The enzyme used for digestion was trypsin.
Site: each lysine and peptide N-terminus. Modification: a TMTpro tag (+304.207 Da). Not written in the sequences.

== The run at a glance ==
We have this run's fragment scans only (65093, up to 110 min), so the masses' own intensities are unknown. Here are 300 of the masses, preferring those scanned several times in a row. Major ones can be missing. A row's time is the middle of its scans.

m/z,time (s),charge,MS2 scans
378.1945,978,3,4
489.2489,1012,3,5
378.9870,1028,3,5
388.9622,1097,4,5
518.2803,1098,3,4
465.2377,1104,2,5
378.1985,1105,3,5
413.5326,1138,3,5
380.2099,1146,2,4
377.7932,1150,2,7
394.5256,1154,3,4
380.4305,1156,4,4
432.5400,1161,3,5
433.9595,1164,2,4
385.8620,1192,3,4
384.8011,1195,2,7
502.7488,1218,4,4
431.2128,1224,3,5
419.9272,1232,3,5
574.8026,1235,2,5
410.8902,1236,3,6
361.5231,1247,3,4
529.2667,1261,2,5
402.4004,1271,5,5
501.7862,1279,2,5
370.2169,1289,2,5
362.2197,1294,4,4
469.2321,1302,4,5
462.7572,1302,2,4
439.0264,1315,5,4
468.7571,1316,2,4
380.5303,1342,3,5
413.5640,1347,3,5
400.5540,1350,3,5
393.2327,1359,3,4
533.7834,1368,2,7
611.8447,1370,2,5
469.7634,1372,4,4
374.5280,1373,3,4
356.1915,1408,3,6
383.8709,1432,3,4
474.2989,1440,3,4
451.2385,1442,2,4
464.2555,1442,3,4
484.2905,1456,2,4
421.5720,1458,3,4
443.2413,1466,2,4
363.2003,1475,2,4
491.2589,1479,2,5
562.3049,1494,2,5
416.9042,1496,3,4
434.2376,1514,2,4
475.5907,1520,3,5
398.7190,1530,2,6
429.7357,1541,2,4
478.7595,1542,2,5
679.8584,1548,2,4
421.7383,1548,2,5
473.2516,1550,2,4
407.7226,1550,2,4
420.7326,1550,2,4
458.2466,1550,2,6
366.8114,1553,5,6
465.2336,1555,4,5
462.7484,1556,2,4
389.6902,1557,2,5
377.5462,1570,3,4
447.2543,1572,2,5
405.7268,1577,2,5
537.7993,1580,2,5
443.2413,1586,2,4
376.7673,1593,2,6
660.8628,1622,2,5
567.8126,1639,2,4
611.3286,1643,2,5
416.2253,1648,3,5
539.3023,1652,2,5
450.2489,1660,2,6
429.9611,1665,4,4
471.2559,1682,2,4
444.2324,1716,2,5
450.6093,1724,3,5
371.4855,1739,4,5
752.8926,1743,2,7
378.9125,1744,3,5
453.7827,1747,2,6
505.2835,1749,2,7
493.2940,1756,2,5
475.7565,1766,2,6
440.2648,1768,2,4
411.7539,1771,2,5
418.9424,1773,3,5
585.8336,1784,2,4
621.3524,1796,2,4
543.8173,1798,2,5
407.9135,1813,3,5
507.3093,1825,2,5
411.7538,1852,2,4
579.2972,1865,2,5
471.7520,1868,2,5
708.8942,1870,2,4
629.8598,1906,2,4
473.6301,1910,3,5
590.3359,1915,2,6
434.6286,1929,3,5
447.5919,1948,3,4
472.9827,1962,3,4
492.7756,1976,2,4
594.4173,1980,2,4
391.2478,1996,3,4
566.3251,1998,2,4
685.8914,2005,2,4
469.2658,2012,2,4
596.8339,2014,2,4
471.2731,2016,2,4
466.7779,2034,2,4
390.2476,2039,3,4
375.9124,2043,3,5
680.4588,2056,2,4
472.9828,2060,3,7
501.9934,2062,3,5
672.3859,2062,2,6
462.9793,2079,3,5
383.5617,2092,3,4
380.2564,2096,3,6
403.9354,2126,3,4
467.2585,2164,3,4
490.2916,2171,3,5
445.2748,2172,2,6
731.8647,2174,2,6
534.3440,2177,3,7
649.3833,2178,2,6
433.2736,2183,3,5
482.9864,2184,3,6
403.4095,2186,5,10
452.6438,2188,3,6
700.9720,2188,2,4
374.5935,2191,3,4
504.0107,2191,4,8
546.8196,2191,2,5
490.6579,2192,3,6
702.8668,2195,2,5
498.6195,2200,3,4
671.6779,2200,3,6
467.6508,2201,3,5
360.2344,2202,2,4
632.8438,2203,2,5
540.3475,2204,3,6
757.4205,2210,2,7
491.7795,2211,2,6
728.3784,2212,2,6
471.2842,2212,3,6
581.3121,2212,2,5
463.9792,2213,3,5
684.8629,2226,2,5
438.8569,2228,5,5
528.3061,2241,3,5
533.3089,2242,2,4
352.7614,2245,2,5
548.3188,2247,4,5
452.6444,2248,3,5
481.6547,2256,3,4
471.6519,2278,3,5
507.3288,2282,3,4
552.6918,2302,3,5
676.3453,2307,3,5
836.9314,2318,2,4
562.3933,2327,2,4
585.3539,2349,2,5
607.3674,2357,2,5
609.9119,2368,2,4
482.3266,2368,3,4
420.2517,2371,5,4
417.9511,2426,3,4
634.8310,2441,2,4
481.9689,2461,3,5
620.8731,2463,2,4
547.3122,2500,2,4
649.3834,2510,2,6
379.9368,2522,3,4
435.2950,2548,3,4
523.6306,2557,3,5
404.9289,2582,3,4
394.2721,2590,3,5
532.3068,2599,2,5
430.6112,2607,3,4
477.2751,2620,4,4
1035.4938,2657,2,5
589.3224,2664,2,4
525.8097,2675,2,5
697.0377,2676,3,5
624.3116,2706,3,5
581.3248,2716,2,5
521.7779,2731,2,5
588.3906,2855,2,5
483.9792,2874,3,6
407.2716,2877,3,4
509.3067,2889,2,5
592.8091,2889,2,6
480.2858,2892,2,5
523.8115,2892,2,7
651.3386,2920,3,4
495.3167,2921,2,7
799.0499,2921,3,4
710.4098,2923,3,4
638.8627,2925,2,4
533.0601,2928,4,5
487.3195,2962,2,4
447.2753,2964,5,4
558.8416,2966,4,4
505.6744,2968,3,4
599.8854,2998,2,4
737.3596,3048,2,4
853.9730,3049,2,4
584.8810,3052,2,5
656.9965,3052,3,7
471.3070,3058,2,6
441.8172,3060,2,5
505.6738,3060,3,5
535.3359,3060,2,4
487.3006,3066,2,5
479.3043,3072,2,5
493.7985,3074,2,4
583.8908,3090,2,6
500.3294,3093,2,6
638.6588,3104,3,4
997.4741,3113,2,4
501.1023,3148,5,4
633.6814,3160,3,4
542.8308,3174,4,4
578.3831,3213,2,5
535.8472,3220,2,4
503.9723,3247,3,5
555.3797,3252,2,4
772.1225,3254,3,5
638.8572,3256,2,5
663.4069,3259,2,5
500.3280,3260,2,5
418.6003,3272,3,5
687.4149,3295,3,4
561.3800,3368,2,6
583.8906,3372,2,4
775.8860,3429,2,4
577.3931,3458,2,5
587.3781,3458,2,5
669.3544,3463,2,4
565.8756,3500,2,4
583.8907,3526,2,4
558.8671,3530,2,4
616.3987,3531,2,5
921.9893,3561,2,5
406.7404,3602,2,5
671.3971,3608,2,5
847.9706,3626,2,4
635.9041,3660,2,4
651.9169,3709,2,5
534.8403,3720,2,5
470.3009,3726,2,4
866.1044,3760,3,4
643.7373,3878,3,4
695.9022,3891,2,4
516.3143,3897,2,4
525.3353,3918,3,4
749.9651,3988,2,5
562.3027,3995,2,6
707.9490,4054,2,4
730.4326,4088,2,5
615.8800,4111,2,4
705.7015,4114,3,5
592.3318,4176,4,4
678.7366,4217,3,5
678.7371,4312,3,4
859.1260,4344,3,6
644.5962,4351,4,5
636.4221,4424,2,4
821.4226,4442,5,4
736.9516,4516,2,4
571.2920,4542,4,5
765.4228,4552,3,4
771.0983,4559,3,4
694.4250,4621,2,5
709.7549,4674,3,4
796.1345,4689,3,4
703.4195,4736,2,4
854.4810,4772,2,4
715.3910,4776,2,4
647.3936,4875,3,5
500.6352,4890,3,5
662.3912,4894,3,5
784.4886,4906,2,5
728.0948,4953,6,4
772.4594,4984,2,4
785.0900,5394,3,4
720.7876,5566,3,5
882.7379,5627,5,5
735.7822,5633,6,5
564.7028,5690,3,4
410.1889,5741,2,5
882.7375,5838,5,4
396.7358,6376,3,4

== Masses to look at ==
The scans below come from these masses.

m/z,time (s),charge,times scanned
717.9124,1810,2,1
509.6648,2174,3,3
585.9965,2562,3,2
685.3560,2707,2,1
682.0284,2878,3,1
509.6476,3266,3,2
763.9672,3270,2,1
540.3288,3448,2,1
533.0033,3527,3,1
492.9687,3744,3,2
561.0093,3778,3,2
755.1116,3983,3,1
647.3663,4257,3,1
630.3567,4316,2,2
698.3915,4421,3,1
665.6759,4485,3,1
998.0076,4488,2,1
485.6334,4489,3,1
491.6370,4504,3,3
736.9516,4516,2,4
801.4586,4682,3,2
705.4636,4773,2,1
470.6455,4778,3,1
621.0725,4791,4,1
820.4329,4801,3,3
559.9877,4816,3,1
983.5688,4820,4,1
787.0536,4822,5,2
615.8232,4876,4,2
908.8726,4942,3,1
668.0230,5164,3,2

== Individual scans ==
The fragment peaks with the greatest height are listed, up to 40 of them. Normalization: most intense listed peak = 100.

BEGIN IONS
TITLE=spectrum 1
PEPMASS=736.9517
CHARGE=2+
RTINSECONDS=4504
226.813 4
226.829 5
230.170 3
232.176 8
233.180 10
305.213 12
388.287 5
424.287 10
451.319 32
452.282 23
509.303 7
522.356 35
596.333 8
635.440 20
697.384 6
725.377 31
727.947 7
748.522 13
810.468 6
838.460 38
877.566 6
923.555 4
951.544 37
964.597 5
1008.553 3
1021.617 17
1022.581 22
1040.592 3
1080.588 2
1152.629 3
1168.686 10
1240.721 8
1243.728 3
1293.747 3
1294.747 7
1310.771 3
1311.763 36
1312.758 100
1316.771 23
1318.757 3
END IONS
Suggested sequence: FGSELLAK
Reliability: 99%
Labelled peaks:
m/z 305.213: whole tag
m/z 424.287: a1
m/z 451.319: y1
m/z 452.282: b1
m/z 509.303: b2
m/z 522.356: y2
m/z 596.333: b3
m/z 635.440: y3
m/z 697.384: a4
m/z 725.377: b4
m/z 727.947: precursor-18(2+)
m/z 748.522: y4
m/z 810.468: a5
m/z 838.460: b5
m/z 877.566: y5
m/z 923.555: a6
m/z 951.544: b6
m/z 964.597: y6
m/z 1021.617: y7
m/z 1022.581: b7

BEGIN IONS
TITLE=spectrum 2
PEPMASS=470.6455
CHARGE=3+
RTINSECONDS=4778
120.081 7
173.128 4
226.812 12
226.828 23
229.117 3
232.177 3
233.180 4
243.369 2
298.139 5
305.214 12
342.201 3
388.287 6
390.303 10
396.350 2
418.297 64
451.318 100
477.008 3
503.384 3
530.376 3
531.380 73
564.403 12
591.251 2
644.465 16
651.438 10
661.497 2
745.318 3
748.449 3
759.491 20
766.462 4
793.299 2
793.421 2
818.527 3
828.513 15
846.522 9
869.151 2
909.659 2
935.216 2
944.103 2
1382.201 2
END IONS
Suggested sequence: IILDSIK
Reliability: 99%
Labelled peaks:
m/z 229.117: int. LD
m/z 305.214: whole tag
m/z 342.201: int. ILD
m/z 390.303: a1
m/z 418.297: b1
m/z 451.318: y1
m/z 503.384: a2
m/z 531.380: b2
m/z 564.403: y2
m/z 644.465: b3
m/z 651.438: y3
m/z 748.449: y4-18
m/z 759.491: b4
m/z 766.462: y4
m/z 818.527: a5
m/z 828.513: b5-18
m/z 846.522: b5

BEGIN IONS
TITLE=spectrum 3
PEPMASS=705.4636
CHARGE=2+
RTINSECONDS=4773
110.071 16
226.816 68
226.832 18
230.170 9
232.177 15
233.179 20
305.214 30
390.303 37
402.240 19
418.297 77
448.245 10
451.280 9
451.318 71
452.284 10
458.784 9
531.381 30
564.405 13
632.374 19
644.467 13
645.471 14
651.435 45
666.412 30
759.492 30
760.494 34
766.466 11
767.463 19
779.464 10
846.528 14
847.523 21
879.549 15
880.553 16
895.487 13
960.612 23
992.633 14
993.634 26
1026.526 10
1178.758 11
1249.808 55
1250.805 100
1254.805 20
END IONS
The same neutral mass as scan 2, in a different charge state and at about the same time. Shared peaks include scan 2's b2, b3, b4, b5, y1, y2, y3 and y4.
Suggested sequence: IILDSIK
Reliability: 99%
Labelled peaks:
m/z 305.214: whole tag
m/z 390.303: a1
m/z 418.297: b1
m/z 451.318: y1
m/z 531.381: b2
m/z 564.405: y2
m/z 644.467: b3
m/z 651.435: y3
m/z 759.492: b4
m/z 766.466: y4
m/z 846.528: b5
m/z 879.549: y5
m/z 880.553: y5+i
m/z 992.633: y6

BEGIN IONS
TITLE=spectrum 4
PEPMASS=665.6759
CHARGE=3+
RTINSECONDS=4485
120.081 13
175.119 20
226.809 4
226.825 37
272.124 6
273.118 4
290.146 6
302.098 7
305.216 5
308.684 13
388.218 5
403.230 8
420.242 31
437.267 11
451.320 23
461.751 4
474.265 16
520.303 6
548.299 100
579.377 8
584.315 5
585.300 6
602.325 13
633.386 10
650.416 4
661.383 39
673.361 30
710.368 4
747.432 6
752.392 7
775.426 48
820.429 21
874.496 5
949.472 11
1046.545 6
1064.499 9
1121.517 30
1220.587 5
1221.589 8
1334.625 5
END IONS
Suggested sequence: DQINVGDEFAQAIDR
Reliability: 99%
Labelled peaks:
m/z 120.081: immonium F
m/z 175.119: y1
m/z 272.124: int. VGD
m/z 273.118: y2-17
m/z 290.146: y2
m/z 302.098: int. GDE
m/z 305.216: whole tag
m/z 403.230: y3
m/z 420.242: b1
m/z 474.265: y4
m/z 520.303: a2
m/z 548.299: b2
m/z 584.315: y5-18
m/z 585.300: y5-17
m/z 602.325: y5
m/z 633.386: a3
m/z 661.383: b3
m/z 673.361: y6
m/z 747.432: a4
m/z 775.426: b4
m/z 820.429: y7
m/z 874.496: b5
m/z 949.472: y8
m/z 1046.545: b7
m/z 1064.499: y9
m/z 1121.517: y10
m/z 1220.587: y11
m/z 1221.589: y11+i
m/z 1334.625: y12

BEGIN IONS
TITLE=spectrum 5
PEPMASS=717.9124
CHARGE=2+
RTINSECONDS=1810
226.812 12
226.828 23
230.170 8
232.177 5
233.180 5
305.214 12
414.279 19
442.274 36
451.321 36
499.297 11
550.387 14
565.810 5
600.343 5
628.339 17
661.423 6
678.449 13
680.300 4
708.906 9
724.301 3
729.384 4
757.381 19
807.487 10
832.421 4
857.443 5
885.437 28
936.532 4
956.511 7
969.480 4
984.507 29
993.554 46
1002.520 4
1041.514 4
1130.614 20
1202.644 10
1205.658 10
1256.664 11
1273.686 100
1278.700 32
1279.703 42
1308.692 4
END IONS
Suggested sequence: HGEEQVK
Reliability: 99%
Labelled peaks:
m/z 305.214: whole tag
m/z 414.279: a1
m/z 442.274: b1
m/z 451.321: y1
m/z 499.297: b2
m/z 550.387: y2
m/z 600.343: a3
m/z 628.339: b3
m/z 661.423: y3-17
m/z 678.449: y3
m/z 708.906: precursor-18(2+)
m/z 729.384: a4
m/z 757.381: b4
m/z 807.487: y4
m/z 857.443: a5
m/z 885.437: b5
m/z 936.532: y5
m/z 956.511: a6
m/z 984.507: b6
m/z 993.554: y6

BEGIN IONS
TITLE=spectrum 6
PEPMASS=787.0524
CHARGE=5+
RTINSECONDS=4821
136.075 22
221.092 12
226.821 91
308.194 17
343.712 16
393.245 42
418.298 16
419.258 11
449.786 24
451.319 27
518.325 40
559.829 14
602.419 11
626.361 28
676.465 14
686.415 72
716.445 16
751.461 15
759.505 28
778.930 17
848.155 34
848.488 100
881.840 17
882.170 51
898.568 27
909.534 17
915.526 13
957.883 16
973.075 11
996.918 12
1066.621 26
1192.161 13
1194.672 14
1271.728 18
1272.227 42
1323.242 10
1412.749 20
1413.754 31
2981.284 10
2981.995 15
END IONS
Suggested sequence: NVPAVIYGAVTPTNVSVGEKEIVKYNTR
Reliability: 90%
Labelled peaks:
m/z 136.075: immonium Y
m/z 419.258: b1
m/z 518.325: b2
m/z 686.415: b4
m/z 848.155: y17(3+)
m/z 848.488: y17(3+)+i
m/z 881.840: y18(3+)
m/z 882.170: y18(3+)+i
m/z 898.568: b6
m/z 973.075: y11(2+)
m/z 1271.728: y17(2+)
m/z 1272.227: y17(2+)+i

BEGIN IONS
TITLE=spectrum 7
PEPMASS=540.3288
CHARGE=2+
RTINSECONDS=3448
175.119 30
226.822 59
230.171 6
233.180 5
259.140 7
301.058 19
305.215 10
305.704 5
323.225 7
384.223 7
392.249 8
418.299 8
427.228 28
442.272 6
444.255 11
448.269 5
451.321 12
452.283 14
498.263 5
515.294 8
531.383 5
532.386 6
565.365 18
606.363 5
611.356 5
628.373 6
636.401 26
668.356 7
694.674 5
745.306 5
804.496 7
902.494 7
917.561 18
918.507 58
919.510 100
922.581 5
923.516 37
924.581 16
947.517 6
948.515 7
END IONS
Suggested sequence: FLAPATR
Reliability: 99%
Labelled peaks:
m/z 175.119: y1
m/z 259.140: y2-17
m/z 305.215: whole tag
m/z 427.228: y4-17
m/z 444.255: y4
m/z 452.283: b1
m/z 498.263: y5-17
m/z 515.294: y5
m/z 565.365: b2
m/z 611.356: y6-17
m/z 628.373: y6
m/z 636.401: b3
m/z 804.496: b5

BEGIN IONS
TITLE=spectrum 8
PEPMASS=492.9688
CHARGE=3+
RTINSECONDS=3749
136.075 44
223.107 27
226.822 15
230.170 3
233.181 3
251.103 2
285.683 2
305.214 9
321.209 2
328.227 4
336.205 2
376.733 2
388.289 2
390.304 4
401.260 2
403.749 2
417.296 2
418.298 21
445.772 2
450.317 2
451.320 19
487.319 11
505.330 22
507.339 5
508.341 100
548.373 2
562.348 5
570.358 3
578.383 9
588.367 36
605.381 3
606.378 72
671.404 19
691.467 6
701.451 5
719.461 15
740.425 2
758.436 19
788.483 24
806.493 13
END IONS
Suggested sequence: LSTISYGK
Reliability: 99%
Labelled peaks:
m/z 136.075: immonium Y
m/z 223.107: int. SY-28
m/z 251.103: int. SY
m/z 305.214: whole tag
m/z 336.205: y3(2+)
m/z 390.304: a1
m/z 418.298: b1
m/z 451.320: y1
m/z 487.319: b2-18
m/z 505.330: b2
m/z 508.341: y2
m/z 578.383: a3
m/z 588.367: b3-18
m/z 606.378: b3
m/z 671.404: y3
m/z 691.467: a4
m/z 701.451: b4-18
m/z 719.461: b4
m/z 740.425: y4-18
m/z 758.436: y4
m/z 788.483: b5-18
m/z 806.493: b5

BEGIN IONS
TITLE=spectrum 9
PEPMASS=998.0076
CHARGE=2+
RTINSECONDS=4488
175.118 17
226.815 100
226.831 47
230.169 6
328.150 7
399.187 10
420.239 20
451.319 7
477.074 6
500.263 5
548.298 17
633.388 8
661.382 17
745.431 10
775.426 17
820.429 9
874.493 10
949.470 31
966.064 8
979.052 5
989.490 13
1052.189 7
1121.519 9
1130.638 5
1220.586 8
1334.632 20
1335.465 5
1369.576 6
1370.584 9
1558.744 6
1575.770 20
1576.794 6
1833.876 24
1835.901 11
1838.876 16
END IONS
The same neutral mass as scan 4, in a different charge state and at about the same time. The peaks in common include that scan's b4, b5, y1, y7, y8, y10, y11 and y12.
Suggested sequence: DQINVGDEFAQAIDR
Reliability: 99%
Labelled peaks:
m/z 175.118: y1
m/z 420.239: b1
m/z 548.298: b2
m/z 633.388: a3
m/z 661.382: b3
m/z 775.426: b4
m/z 820.429: y7
m/z 874.493: b5
m/z 949.470: y8
m/z 989.490: precursor-17(2+)
m/z 1121.519: y10
m/z 1220.586: y11
m/z 1334.632: y12
m/z 1558.744: y14-17
m/z 1575.770: y14

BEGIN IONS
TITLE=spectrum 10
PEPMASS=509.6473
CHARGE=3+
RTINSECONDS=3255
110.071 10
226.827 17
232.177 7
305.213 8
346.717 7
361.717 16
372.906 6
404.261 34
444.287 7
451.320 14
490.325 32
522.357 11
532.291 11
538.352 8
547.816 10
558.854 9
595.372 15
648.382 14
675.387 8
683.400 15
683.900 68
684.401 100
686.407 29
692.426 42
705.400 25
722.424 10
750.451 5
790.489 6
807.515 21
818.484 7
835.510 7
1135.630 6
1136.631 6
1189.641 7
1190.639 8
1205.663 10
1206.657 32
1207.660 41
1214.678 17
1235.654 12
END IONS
Suggested sequence: RFNIPGSK
Reliability: 99%
Labelled peaks:
m/z 305.213: whole tag
m/z 346.717: y4(2+)
m/z 361.717: b3(2+)
m/z 451.320: y1
m/z 538.352: y2
m/z 595.372: y3
m/z 692.426: y4
m/z 705.400: b3-17
m/z 722.424: b3
m/z 807.515: a4
m/z 818.484: b4-17
m/z 835.510: b4

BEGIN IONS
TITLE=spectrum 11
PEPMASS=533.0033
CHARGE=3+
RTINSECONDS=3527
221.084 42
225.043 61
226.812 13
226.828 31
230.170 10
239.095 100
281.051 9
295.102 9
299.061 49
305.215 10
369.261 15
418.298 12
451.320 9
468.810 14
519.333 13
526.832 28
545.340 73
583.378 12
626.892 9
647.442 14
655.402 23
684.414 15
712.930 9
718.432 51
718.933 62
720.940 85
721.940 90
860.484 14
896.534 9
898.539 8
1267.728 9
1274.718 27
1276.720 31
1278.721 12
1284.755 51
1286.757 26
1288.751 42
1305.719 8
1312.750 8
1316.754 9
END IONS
Suggested sequence: KISDLSGLR
Reliability: 98%
Labelled peaks:
m/z 305.215: whole tag
m/z 369.261: b1(2+)
m/z 526.832: b4(2+)
m/z 545.340: y5
m/z 583.378: b5(2+)
m/z 626.892: b6(2+)
m/z 655.402: b7(2+)
m/z 860.484: y8

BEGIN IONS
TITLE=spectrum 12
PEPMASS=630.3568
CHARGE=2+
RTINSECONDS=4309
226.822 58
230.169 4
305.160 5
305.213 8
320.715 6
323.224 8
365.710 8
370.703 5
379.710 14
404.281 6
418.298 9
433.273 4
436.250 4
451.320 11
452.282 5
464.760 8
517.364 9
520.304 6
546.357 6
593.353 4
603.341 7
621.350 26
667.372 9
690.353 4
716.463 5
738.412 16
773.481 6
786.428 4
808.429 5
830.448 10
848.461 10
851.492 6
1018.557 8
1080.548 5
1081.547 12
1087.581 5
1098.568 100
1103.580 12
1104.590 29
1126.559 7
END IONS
Suggested sequence: FTNALSFR
Reliability: 98%
Labelled peaks:
m/z 305.160: y2-17
m/z 305.213: whole tag
m/z 452.282: b1
m/z 621.350: precursor-18(2+)
m/z 667.372: b3
m/z 690.353: y6-17
m/z 738.412: b4
m/z 808.429: y7
m/z 851.492: b5

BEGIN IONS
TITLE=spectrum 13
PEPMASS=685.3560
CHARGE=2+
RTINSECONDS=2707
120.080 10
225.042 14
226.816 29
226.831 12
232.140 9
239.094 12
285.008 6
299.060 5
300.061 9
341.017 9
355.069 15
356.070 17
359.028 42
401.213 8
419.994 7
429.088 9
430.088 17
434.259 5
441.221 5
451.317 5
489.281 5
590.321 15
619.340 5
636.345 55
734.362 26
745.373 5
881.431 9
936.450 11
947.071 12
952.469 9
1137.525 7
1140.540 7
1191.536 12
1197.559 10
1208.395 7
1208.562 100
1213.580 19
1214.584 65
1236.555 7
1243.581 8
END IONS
Suggested sequence: EANDFAVGSR
Reliability: 99%
Labelled peaks:
m/z 120.080: immonium F
m/z 401.213: y4-17
m/z 434.259: b1
m/z 489.281: y5
m/z 619.340: b3
m/z 636.345: y6
m/z 734.362: b4
m/z 881.431: b5
m/z 936.450: y9
m/z 952.469: b6

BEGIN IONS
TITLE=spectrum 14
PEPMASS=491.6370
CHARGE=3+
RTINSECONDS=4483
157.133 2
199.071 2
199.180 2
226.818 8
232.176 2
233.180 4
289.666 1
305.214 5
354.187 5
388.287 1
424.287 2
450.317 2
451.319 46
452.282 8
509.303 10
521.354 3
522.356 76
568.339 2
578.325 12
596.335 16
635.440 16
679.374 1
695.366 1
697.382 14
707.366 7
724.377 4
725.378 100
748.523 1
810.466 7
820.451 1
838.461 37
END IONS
Same neutral mass as scan 1, in a different charge state and at about the same time. The peaks in common include scan 1's b2, b3, b4, b5, y1, y2, y3 and y4.
Suggested sequence: FGSELLAK
Reliability: 99%
Labelled peaks:
m/z 305.214: whole tag
m/z 424.287: a1
m/z 451.319: y1
m/z 452.282: b1
m/z 509.303: b2
m/z 522.356: y2
m/z 568.339: a3
m/z 578.325: b3-18
m/z 596.335: b3
m/z 635.440: y3
m/z 697.382: a4
m/z 707.366: b4-18
m/z 725.378: b4
m/z 748.523: y4
m/z 810.466: a5
m/z 820.451: b5-18
m/z 838.461: b5

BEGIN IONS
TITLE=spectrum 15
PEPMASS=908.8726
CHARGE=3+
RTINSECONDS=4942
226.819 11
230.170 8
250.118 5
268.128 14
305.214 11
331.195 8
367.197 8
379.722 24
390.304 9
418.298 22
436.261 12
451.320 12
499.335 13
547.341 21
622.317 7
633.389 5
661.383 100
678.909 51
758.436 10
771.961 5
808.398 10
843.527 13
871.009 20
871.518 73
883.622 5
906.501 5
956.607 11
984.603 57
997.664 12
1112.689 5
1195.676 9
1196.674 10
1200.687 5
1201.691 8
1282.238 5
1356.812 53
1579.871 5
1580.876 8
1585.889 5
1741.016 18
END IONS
Suggested sequence: IENPLLPTSVPFDNKK
Reliability: 99%
Labelled peaks:
m/z 305.214: whole tag
m/z 390.304: a1
m/z 418.298: b1
m/z 451.320: y1
m/z 499.335: y3(2+)
m/z 547.341: b2
m/z 633.389: a3
m/z 661.383: b3
m/z 678.909: y6(2+)
m/z 758.436: b4
m/z 771.961: y8(2+)
m/z 843.527: a5
m/z 871.009: y10(2+)
m/z 871.518: b5
m/z 883.622: y2
m/z 906.501: int. PFDNK
m/z 956.607: a6
m/z 984.603: b6
m/z 997.664: y3
m/z 1112.689: y4
m/z 1356.812: y6
m/z 1741.016: y10

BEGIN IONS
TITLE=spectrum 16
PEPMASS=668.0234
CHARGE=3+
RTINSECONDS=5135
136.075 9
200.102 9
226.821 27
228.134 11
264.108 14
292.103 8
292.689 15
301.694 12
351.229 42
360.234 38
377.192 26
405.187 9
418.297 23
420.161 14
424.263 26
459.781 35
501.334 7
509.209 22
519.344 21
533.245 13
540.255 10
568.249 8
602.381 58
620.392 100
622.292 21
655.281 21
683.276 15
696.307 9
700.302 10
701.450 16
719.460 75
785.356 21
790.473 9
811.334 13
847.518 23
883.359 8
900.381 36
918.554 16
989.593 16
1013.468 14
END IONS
Suggested sequence: ITTVQAAIDYIN[-17.0265]GHQA
Reliability: 65%
Alternative assignments: ITTVQAAIDYINGHQ[-17.0265]A - 5%; other - 30%
The peaks do not settle the modification site.
Labelled peaks (first sequence):
m/z 136.075: immonium Y
m/z 200.102: y2-18
m/z 228.134: int. VQ
m/z 292.103: int. N[-17.0265]GH
m/z 405.187: int. IN[-17.0265]GH
m/z 418.297: b1
m/z 420.161: int. N[-17.0265]GHQ
m/z 501.334: b2-18
m/z 509.209: y5
m/z 519.344: b2
m/z 602.381: b3-18
m/z 620.392: b3
m/z 622.292: y6
m/z 701.450: b4-18
m/z 719.460: b4
m/z 785.356: y7
m/z 847.518: b5
m/z 883.359: y8-17
m/z 900.381: y8
m/z 918.554: b6
m/z 989.593: b7
m/z 1013.468: y9

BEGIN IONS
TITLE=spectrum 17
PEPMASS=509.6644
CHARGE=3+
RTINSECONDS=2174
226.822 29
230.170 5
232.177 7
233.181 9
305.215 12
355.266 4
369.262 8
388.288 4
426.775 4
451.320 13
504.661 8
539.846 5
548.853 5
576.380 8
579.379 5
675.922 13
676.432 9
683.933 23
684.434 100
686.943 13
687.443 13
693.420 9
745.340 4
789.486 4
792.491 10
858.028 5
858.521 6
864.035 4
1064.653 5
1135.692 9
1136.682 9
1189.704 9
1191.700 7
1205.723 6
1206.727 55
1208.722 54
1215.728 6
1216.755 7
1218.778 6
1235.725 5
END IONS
Suggested sequence: no peptide assigned

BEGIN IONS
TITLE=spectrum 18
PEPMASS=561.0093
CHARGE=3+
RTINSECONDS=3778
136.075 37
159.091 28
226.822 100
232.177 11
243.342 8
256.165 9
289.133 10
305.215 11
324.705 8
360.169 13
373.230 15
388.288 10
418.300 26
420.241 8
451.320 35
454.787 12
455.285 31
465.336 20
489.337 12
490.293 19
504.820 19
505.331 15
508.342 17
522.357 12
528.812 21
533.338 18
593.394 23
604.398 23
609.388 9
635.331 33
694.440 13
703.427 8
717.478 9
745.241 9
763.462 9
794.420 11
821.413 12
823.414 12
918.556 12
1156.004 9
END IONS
Suggested sequence: ISVISGGPGTGK
Reliability: 99%
Labelled peaks:
m/z 305.215: whole tag
m/z 324.705: y4-18(2+)
m/z 373.230: y5-18(2+)
m/z 418.300: b1
m/z 451.320: y1
m/z 505.331: b2
m/z 508.342: y2
m/z 604.398: b3
m/z 609.388: y3
m/z 717.478: b4
m/z 763.462: y5
m/z 918.556: b7

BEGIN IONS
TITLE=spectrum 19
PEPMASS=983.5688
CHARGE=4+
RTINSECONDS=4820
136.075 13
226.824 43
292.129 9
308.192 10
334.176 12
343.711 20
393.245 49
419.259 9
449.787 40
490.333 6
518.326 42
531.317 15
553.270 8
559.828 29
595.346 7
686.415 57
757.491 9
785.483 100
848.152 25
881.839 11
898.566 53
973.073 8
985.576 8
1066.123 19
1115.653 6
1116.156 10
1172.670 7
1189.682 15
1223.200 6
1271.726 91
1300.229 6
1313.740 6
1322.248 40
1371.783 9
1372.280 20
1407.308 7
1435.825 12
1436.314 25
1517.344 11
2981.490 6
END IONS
The same neutral mass as scan 6, at another charge and at about the same time. Shared peaks include that scan's b1, b2, b4, b6, y11(2+), y17(2+), y17(3+) and y18(3+).
Suggested sequence: NVPAVIYGAVTPTNVSVGEKEIVKYNTR
Reliability: 99%
Labelled peaks:
m/z 136.075: immonium Y
m/z 292.129: int. YGA
m/z 334.176: int. IYG
m/z 419.259: b1
m/z 490.333: a2
m/z 518.326: b2
m/z 553.270: y4
m/z 686.415: b4
m/z 757.491: a5
m/z 785.483: b5
m/z 848.152: y17(3+)
m/z 881.839: y18(3+)
m/z 898.566: b6
m/z 973.073: y11(2+)
m/z 985.576: y5
m/z 1066.123: y13(2+)
m/z 1115.653: y14(2+)
m/z 1116.156: y14(2+)+i
m/z 1172.670: y15(2+)
m/z 1189.682: b9
m/z 1223.200: y16(2+)
m/z 1271.726: y17(2+)
m/z 1313.740: y18-17(2+)
m/z 1322.248: y18(2+)
m/z 1371.783: y19(2+)
m/z 1372.280: y19(2+)+i
m/z 1407.308: y20(2+)
m/z 1435.825: y21(2+)
m/z 1517.344: y22(2+)

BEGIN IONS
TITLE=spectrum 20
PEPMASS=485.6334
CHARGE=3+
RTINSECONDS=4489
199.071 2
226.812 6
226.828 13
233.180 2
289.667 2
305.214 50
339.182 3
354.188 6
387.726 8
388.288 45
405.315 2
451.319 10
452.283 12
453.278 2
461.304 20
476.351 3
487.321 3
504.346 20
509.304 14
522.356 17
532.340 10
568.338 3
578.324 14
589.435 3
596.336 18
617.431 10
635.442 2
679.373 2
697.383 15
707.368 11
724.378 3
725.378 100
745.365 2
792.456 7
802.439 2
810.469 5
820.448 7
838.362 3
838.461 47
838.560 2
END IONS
Suggested sequence: not identified

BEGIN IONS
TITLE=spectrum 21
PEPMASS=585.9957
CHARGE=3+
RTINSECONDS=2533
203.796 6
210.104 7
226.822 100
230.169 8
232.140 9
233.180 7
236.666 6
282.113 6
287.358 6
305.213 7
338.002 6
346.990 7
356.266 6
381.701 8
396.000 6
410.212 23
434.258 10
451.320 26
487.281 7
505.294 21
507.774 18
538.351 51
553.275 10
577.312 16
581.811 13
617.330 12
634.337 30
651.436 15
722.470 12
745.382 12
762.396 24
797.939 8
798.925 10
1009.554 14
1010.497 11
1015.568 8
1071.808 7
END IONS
Suggested sequence: EAEQGSQAISK
Reliability: 99%
Labelled peaks:
m/z 305.213: whole tag
m/z 434.258: b1
m/z 451.320: y1
m/z 487.281: b2-18
m/z 505.294: b2
m/z 538.351: y2
m/z 634.337: b3
m/z 651.436: y3
m/z 722.470: y4
m/z 762.396: b4

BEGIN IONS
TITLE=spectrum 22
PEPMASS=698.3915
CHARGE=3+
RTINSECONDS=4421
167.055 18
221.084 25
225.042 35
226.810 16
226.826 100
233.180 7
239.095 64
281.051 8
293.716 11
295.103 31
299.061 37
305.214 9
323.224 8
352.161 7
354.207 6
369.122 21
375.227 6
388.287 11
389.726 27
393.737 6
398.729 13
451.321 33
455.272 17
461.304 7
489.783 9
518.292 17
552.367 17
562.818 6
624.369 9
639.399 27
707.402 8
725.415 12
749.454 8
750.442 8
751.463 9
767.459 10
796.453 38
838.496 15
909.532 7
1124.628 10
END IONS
Suggested sequence: GVYTALSGAMAQSTK
Reliability: 99%
Labelled peaks:
m/z 305.214: whole tag
m/z 375.227: y4-18(2+)
m/z 451.321: y1
m/z 461.304: b2
m/z 552.367: y2
m/z 624.369: b3
m/z 639.399: y3
m/z 707.402: b4-18
m/z 725.415: b4
m/z 749.454: y4-18
m/z 767.459: y4
m/z 796.453: b5
m/z 838.496: y5
m/z 909.532: b6
m/z 1124.628: b9

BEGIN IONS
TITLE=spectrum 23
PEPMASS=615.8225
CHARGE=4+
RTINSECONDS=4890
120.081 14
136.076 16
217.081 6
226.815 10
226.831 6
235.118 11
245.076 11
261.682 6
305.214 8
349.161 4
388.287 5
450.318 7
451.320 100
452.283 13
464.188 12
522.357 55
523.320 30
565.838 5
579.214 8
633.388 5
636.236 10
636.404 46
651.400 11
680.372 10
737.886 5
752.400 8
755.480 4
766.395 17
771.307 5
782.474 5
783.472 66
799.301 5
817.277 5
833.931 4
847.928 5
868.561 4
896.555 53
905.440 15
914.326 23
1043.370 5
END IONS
Suggested sequence: FAIFIPHNDN[+0.9840]GYDEAK
Reliability: 95%
Labelled peaks:
m/z 120.081: immonium F
m/z 136.076: immonium Y
m/z 217.081: int. DE-28
m/z 235.118: int. PH
m/z 245.076: int. DE
m/z 261.682: y2(2+)
m/z 305.214: whole tag
m/z 349.161: int. PHN
m/z 451.320: y1
m/z 452.283: b1
m/z 464.188: int. PHND
m/z 522.357: y2
m/z 523.320: b2
m/z 565.838: b7(2+)
m/z 579.214: int. PHNDN[+0.9840]
m/z 633.388: y3-18
m/z 636.236: int. PHNDN[+0.9840]G
m/z 636.404: b3
m/z 651.400: y3
m/z 680.372: b9(2+)
m/z 737.886: b10(2+)
m/z 755.480: a4
m/z 766.395: b11(2+)
m/z 783.472: b4
m/z 847.928: b12(2+)
m/z 868.561: a5
m/z 896.555: b5
m/z 905.440: b13(2+)

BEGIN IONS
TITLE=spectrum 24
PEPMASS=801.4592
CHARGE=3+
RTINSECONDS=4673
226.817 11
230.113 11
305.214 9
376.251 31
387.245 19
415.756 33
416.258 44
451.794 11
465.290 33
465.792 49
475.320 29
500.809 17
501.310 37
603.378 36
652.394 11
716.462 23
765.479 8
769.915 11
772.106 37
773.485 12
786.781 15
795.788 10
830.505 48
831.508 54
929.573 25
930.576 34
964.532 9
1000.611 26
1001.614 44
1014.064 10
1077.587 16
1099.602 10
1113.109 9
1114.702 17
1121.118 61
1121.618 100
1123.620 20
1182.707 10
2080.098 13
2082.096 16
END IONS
Suggested sequence: unknown

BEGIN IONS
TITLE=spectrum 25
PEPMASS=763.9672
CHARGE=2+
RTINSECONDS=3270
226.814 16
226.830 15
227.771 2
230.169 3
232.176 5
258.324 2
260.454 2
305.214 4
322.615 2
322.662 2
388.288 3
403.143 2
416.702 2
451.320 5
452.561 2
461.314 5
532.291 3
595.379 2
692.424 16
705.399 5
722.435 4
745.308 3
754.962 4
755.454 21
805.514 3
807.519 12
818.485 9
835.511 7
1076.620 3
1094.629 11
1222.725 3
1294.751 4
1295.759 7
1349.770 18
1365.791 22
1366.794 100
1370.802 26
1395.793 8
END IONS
The same neutral mass as scan 10, in a different charge state and at about the same time. Recurring here: scan 10's b3, b4, y1, y3 and y4.
Suggested sequence: RFNIPGSK
Reliability: 99%
Labelled peaks:
m/z 305.214: whole tag
m/z 451.320: y1
m/z 461.314: b1
m/z 595.379: y3
m/z 692.424: y4
m/z 705.399: b3-17
m/z 722.435: b3
m/z 754.962: precursor-18(2+)
m/z 755.454: precursor-17(2+)
m/z 805.514: y5
m/z 807.519: a4
m/z 818.485: b4-17
m/z 835.511: b4
m/z 1076.620: b7

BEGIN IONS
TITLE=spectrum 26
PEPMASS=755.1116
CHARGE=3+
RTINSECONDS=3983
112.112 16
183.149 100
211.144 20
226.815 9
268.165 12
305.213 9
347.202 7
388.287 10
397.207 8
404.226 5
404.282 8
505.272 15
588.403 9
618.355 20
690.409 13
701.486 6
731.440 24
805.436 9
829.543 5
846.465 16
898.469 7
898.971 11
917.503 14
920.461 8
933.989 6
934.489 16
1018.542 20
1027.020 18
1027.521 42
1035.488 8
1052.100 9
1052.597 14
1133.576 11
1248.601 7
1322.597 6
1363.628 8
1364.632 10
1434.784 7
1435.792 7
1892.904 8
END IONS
Suggested sequence: VIALQPISQKDDATR
Reliability: 90%
Labelled peaks:
m/z 305.213: whole tag
m/z 347.202: y3
m/z 404.282: b1
m/z 588.403: b3
m/z 701.486: b4
m/z 829.543: b5
m/z 1434.784: y10
m/z 1435.792: y10+i

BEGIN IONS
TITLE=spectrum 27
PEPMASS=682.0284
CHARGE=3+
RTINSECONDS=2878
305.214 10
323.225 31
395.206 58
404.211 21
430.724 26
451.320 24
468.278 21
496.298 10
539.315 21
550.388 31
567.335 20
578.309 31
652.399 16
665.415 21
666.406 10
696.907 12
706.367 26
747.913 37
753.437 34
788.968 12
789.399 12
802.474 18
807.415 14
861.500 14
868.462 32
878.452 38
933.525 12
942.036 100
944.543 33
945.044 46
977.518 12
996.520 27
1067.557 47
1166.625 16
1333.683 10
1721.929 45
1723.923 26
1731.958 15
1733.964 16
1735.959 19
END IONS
Suggested sequence: SGEQTAVAQDSVAAHLR
Reliability: 99%
Labelled peaks:
m/z 305.214: whole tag
m/z 496.298: y4
m/z 567.335: y5
m/z 578.309: b3
m/z 666.406: y6
m/z 706.367: b4
m/z 753.437: y7
m/z 789.399: b5-18
m/z 807.415: b5
m/z 868.462: y8
m/z 878.452: b6
m/z 977.518: b7
m/z 996.520: y9
m/z 1067.557: y10
m/z 1166.625: y11

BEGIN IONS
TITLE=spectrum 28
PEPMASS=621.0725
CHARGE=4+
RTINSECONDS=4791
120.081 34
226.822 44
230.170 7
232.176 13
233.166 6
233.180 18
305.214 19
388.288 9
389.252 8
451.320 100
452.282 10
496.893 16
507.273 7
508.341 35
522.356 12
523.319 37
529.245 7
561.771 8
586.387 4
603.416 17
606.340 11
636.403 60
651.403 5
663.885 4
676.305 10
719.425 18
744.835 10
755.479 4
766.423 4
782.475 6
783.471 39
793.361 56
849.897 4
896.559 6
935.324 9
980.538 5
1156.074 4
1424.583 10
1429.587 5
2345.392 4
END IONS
Compared with scan 23, the neutral mass is about 21.00 Da heavier. Shared peaks include scan 23's b1, b2, b3, b4, b5, y1, y2 and y3.
Suggested sequence: FAIFIPHNDNGYDEAK with a sodium ion in place of a proton (+21.982 Da); the site is not settled
Reliability: 90%
Labelled peaks:
m/z 120.081: immonium F
m/z 305.214: whole tag
m/z 451.320: y1
m/z 452.282: b1
m/z 496.893: y10(3+)
m/z 522.356: y2
m/z 523.319: b2
m/z 529.245: y11(3+)
m/z 561.771: y7(2+)
m/z 636.403: b3
m/z 651.403: y3
m/z 676.305: y9(2+)
m/z 744.835: y10(2+)
m/z 755.479: a4
m/z 783.471: b4
m/z 793.361: y11(2+)
m/z 849.897: y12(2+)
m/z 896.559: b5

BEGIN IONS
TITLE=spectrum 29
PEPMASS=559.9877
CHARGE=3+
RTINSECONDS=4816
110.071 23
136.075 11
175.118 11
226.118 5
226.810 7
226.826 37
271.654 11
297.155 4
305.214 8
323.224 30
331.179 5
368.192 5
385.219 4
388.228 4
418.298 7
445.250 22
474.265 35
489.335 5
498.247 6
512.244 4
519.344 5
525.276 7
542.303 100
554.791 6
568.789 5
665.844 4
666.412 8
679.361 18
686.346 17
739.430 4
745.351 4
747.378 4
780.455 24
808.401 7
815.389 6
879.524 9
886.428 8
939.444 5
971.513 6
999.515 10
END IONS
Suggested sequence: ITFNVIPDPTTR
Reliability: 98%
Labelled peaks:
m/z 175.118: y1
m/z 305.214: whole tag
m/z 418.298: b1
m/z 474.265: y4
m/z 519.344: b2
m/z 666.412: b3
m/z 686.346: y6
m/z 780.455: b4
m/z 879.524: b5

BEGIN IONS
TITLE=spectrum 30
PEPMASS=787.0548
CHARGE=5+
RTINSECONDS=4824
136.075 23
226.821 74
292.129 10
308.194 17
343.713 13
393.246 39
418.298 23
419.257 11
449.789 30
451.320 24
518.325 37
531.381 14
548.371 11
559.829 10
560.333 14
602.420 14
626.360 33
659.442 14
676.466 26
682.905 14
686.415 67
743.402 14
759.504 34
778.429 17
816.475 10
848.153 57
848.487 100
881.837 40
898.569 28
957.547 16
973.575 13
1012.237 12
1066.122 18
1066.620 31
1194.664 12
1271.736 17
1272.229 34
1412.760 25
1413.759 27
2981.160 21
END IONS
Same neutral mass as scan 19, at another charge and at about the same time. Shared peaks include that scan's b1, b2, b4, b6, y13(2+), y17(2+), y17(3+) and y18(3+).
Suggested sequence: NVPAVIYGAVTPTNVSVGEKEIVKYNTR
Reliability: 90%
Labelled peaks:
m/z 136.075: immonium Y
m/z 292.129: int. YGA
m/z 419.257: b1
m/z 518.325: b2
m/z 686.415: b4
m/z 848.153: y17(3+)
m/z 848.487: y17(3+)+i
m/z 881.837: y18(3+)
m/z 898.569: b6
m/z 957.547: y21(3+)
m/z 1066.122: y13(2+)
m/z 1066.620: y13(2+)+i
m/z 1271.736: y17(2+)
m/z 1272.229: y17(2+)+i

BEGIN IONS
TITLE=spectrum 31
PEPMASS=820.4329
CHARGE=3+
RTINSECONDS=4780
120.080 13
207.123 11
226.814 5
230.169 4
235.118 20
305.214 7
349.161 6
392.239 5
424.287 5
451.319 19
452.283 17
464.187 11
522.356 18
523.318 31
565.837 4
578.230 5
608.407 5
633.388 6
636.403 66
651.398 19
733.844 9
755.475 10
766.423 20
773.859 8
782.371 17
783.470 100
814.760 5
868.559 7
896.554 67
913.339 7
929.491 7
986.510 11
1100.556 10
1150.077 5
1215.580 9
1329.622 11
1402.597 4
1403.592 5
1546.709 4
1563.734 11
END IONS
Relative to scan 23, this peptide measures about 0.98 Da lighter. The peaks in common include that scan's b2, b3, b4, b5, b7(2+), y1, y2 and y3.
Suggested sequence: FAIFIPHNDNGYDEAK
Reliability: 99%
Labelled peaks:
m/z 120.080: immonium F
m/z 207.123: int. PH-28
m/z 235.118: int. PH
m/z 305.214: whole tag
m/z 349.161: int. PHN
m/z 424.287: a1
m/z 451.319: y1
m/z 452.283: b1
m/z 464.187: int. PHND
m/z 522.356: y2
m/z 523.318: b2
m/z 565.837: b7(2+)
m/z 578.230: int. PHNDN
m/z 608.407: a3
m/z 633.388: y3-18
m/z 636.403: b3
m/z 651.398: y3
m/z 733.844: y10(2+)
m/z 755.475: a4
m/z 766.423: y4
m/z 773.859: y11-17(2+)
m/z 782.371: y11(2+)
m/z 783.470: b4
m/z 814.760: precursor-17(3+)
m/z 868.559: a5
m/z 896.554: b5
m/z 929.491: y5
m/z 986.510: y6
m/z 1100.556: y7
m/z 1215.580: y8
m/z 1329.622: y9
m/z 1546.709: y11-17
m/z 1563.734: y11

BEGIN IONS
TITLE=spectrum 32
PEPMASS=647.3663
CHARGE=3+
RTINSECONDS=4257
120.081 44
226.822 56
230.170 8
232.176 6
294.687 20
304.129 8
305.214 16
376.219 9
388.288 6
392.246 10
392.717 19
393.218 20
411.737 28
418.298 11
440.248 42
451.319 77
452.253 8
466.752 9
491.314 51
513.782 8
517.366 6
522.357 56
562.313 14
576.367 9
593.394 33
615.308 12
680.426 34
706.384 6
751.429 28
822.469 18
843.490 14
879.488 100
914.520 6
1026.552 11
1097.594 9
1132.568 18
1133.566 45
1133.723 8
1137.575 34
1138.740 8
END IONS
Suggested sequence: SVPYAGFAYSAAK
Reliability: 99%
Labelled peaks:
m/z 120.081: immonium F
m/z 305.214: whole tag
m/z 392.246: b1
m/z 451.319: y1
m/z 491.314: b2
m/z 522.357: y2
m/z 576.367: y3-17
m/z 593.394: y3
m/z 680.426: y4
m/z 751.429: b4
m/z 822.469: b5
m/z 843.490: y5
m/z 879.488: b6
m/z 914.520: y6
m/z 1026.552: b7
m/z 1097.594: b8

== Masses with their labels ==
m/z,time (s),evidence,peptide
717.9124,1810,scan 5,HGEEQVK
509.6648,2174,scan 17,no label
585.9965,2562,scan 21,EAEQGSQAISK
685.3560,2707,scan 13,EANDFAVGSR
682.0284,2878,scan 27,SGEQTAVAQDSVAAHLR
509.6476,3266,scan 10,RFNIPGSK
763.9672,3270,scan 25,RFNIPGSK
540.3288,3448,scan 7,FLAPATR
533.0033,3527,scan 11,KISDLSGLR
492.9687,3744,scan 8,LSTISYGK
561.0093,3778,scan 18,ISVISGGPGTGK
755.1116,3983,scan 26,VIALQPISQKDDATR
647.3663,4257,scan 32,SVPYAGFAYSAAK
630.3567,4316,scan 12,FTNALSFR
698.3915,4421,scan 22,GVYTALSGAMAQSTK
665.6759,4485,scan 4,DQINVGDEFAQAIDR
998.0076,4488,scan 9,DQINVGDEFAQAIDR
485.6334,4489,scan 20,no label
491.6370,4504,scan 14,FGSELLAK
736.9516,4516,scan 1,FGSELLAK
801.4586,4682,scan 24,no label
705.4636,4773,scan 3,IILDSIK
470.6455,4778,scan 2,IILDSIK
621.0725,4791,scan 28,FAIFIPHNDNGYDEAK with a sodium ion in place of a proton (+21.982 Da) (unlocalised)
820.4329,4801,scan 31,FAIFIPHNDNGYDEAK
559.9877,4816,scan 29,ITFNVIPDPTTR
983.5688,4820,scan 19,NVPAVIYGAVTPTNVSVGEKEIVKYNTR
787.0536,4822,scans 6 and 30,NVPAVIYGAVTPTNVSVGEKEIVKYNTR
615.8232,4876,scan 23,FAIFIPHNDN[+0.9840]GYDEAK
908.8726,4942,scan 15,IENPLLPTSVPFDNKK
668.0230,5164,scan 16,ITTVQAAIDYIN[-17.0265]GHQA (uncertain)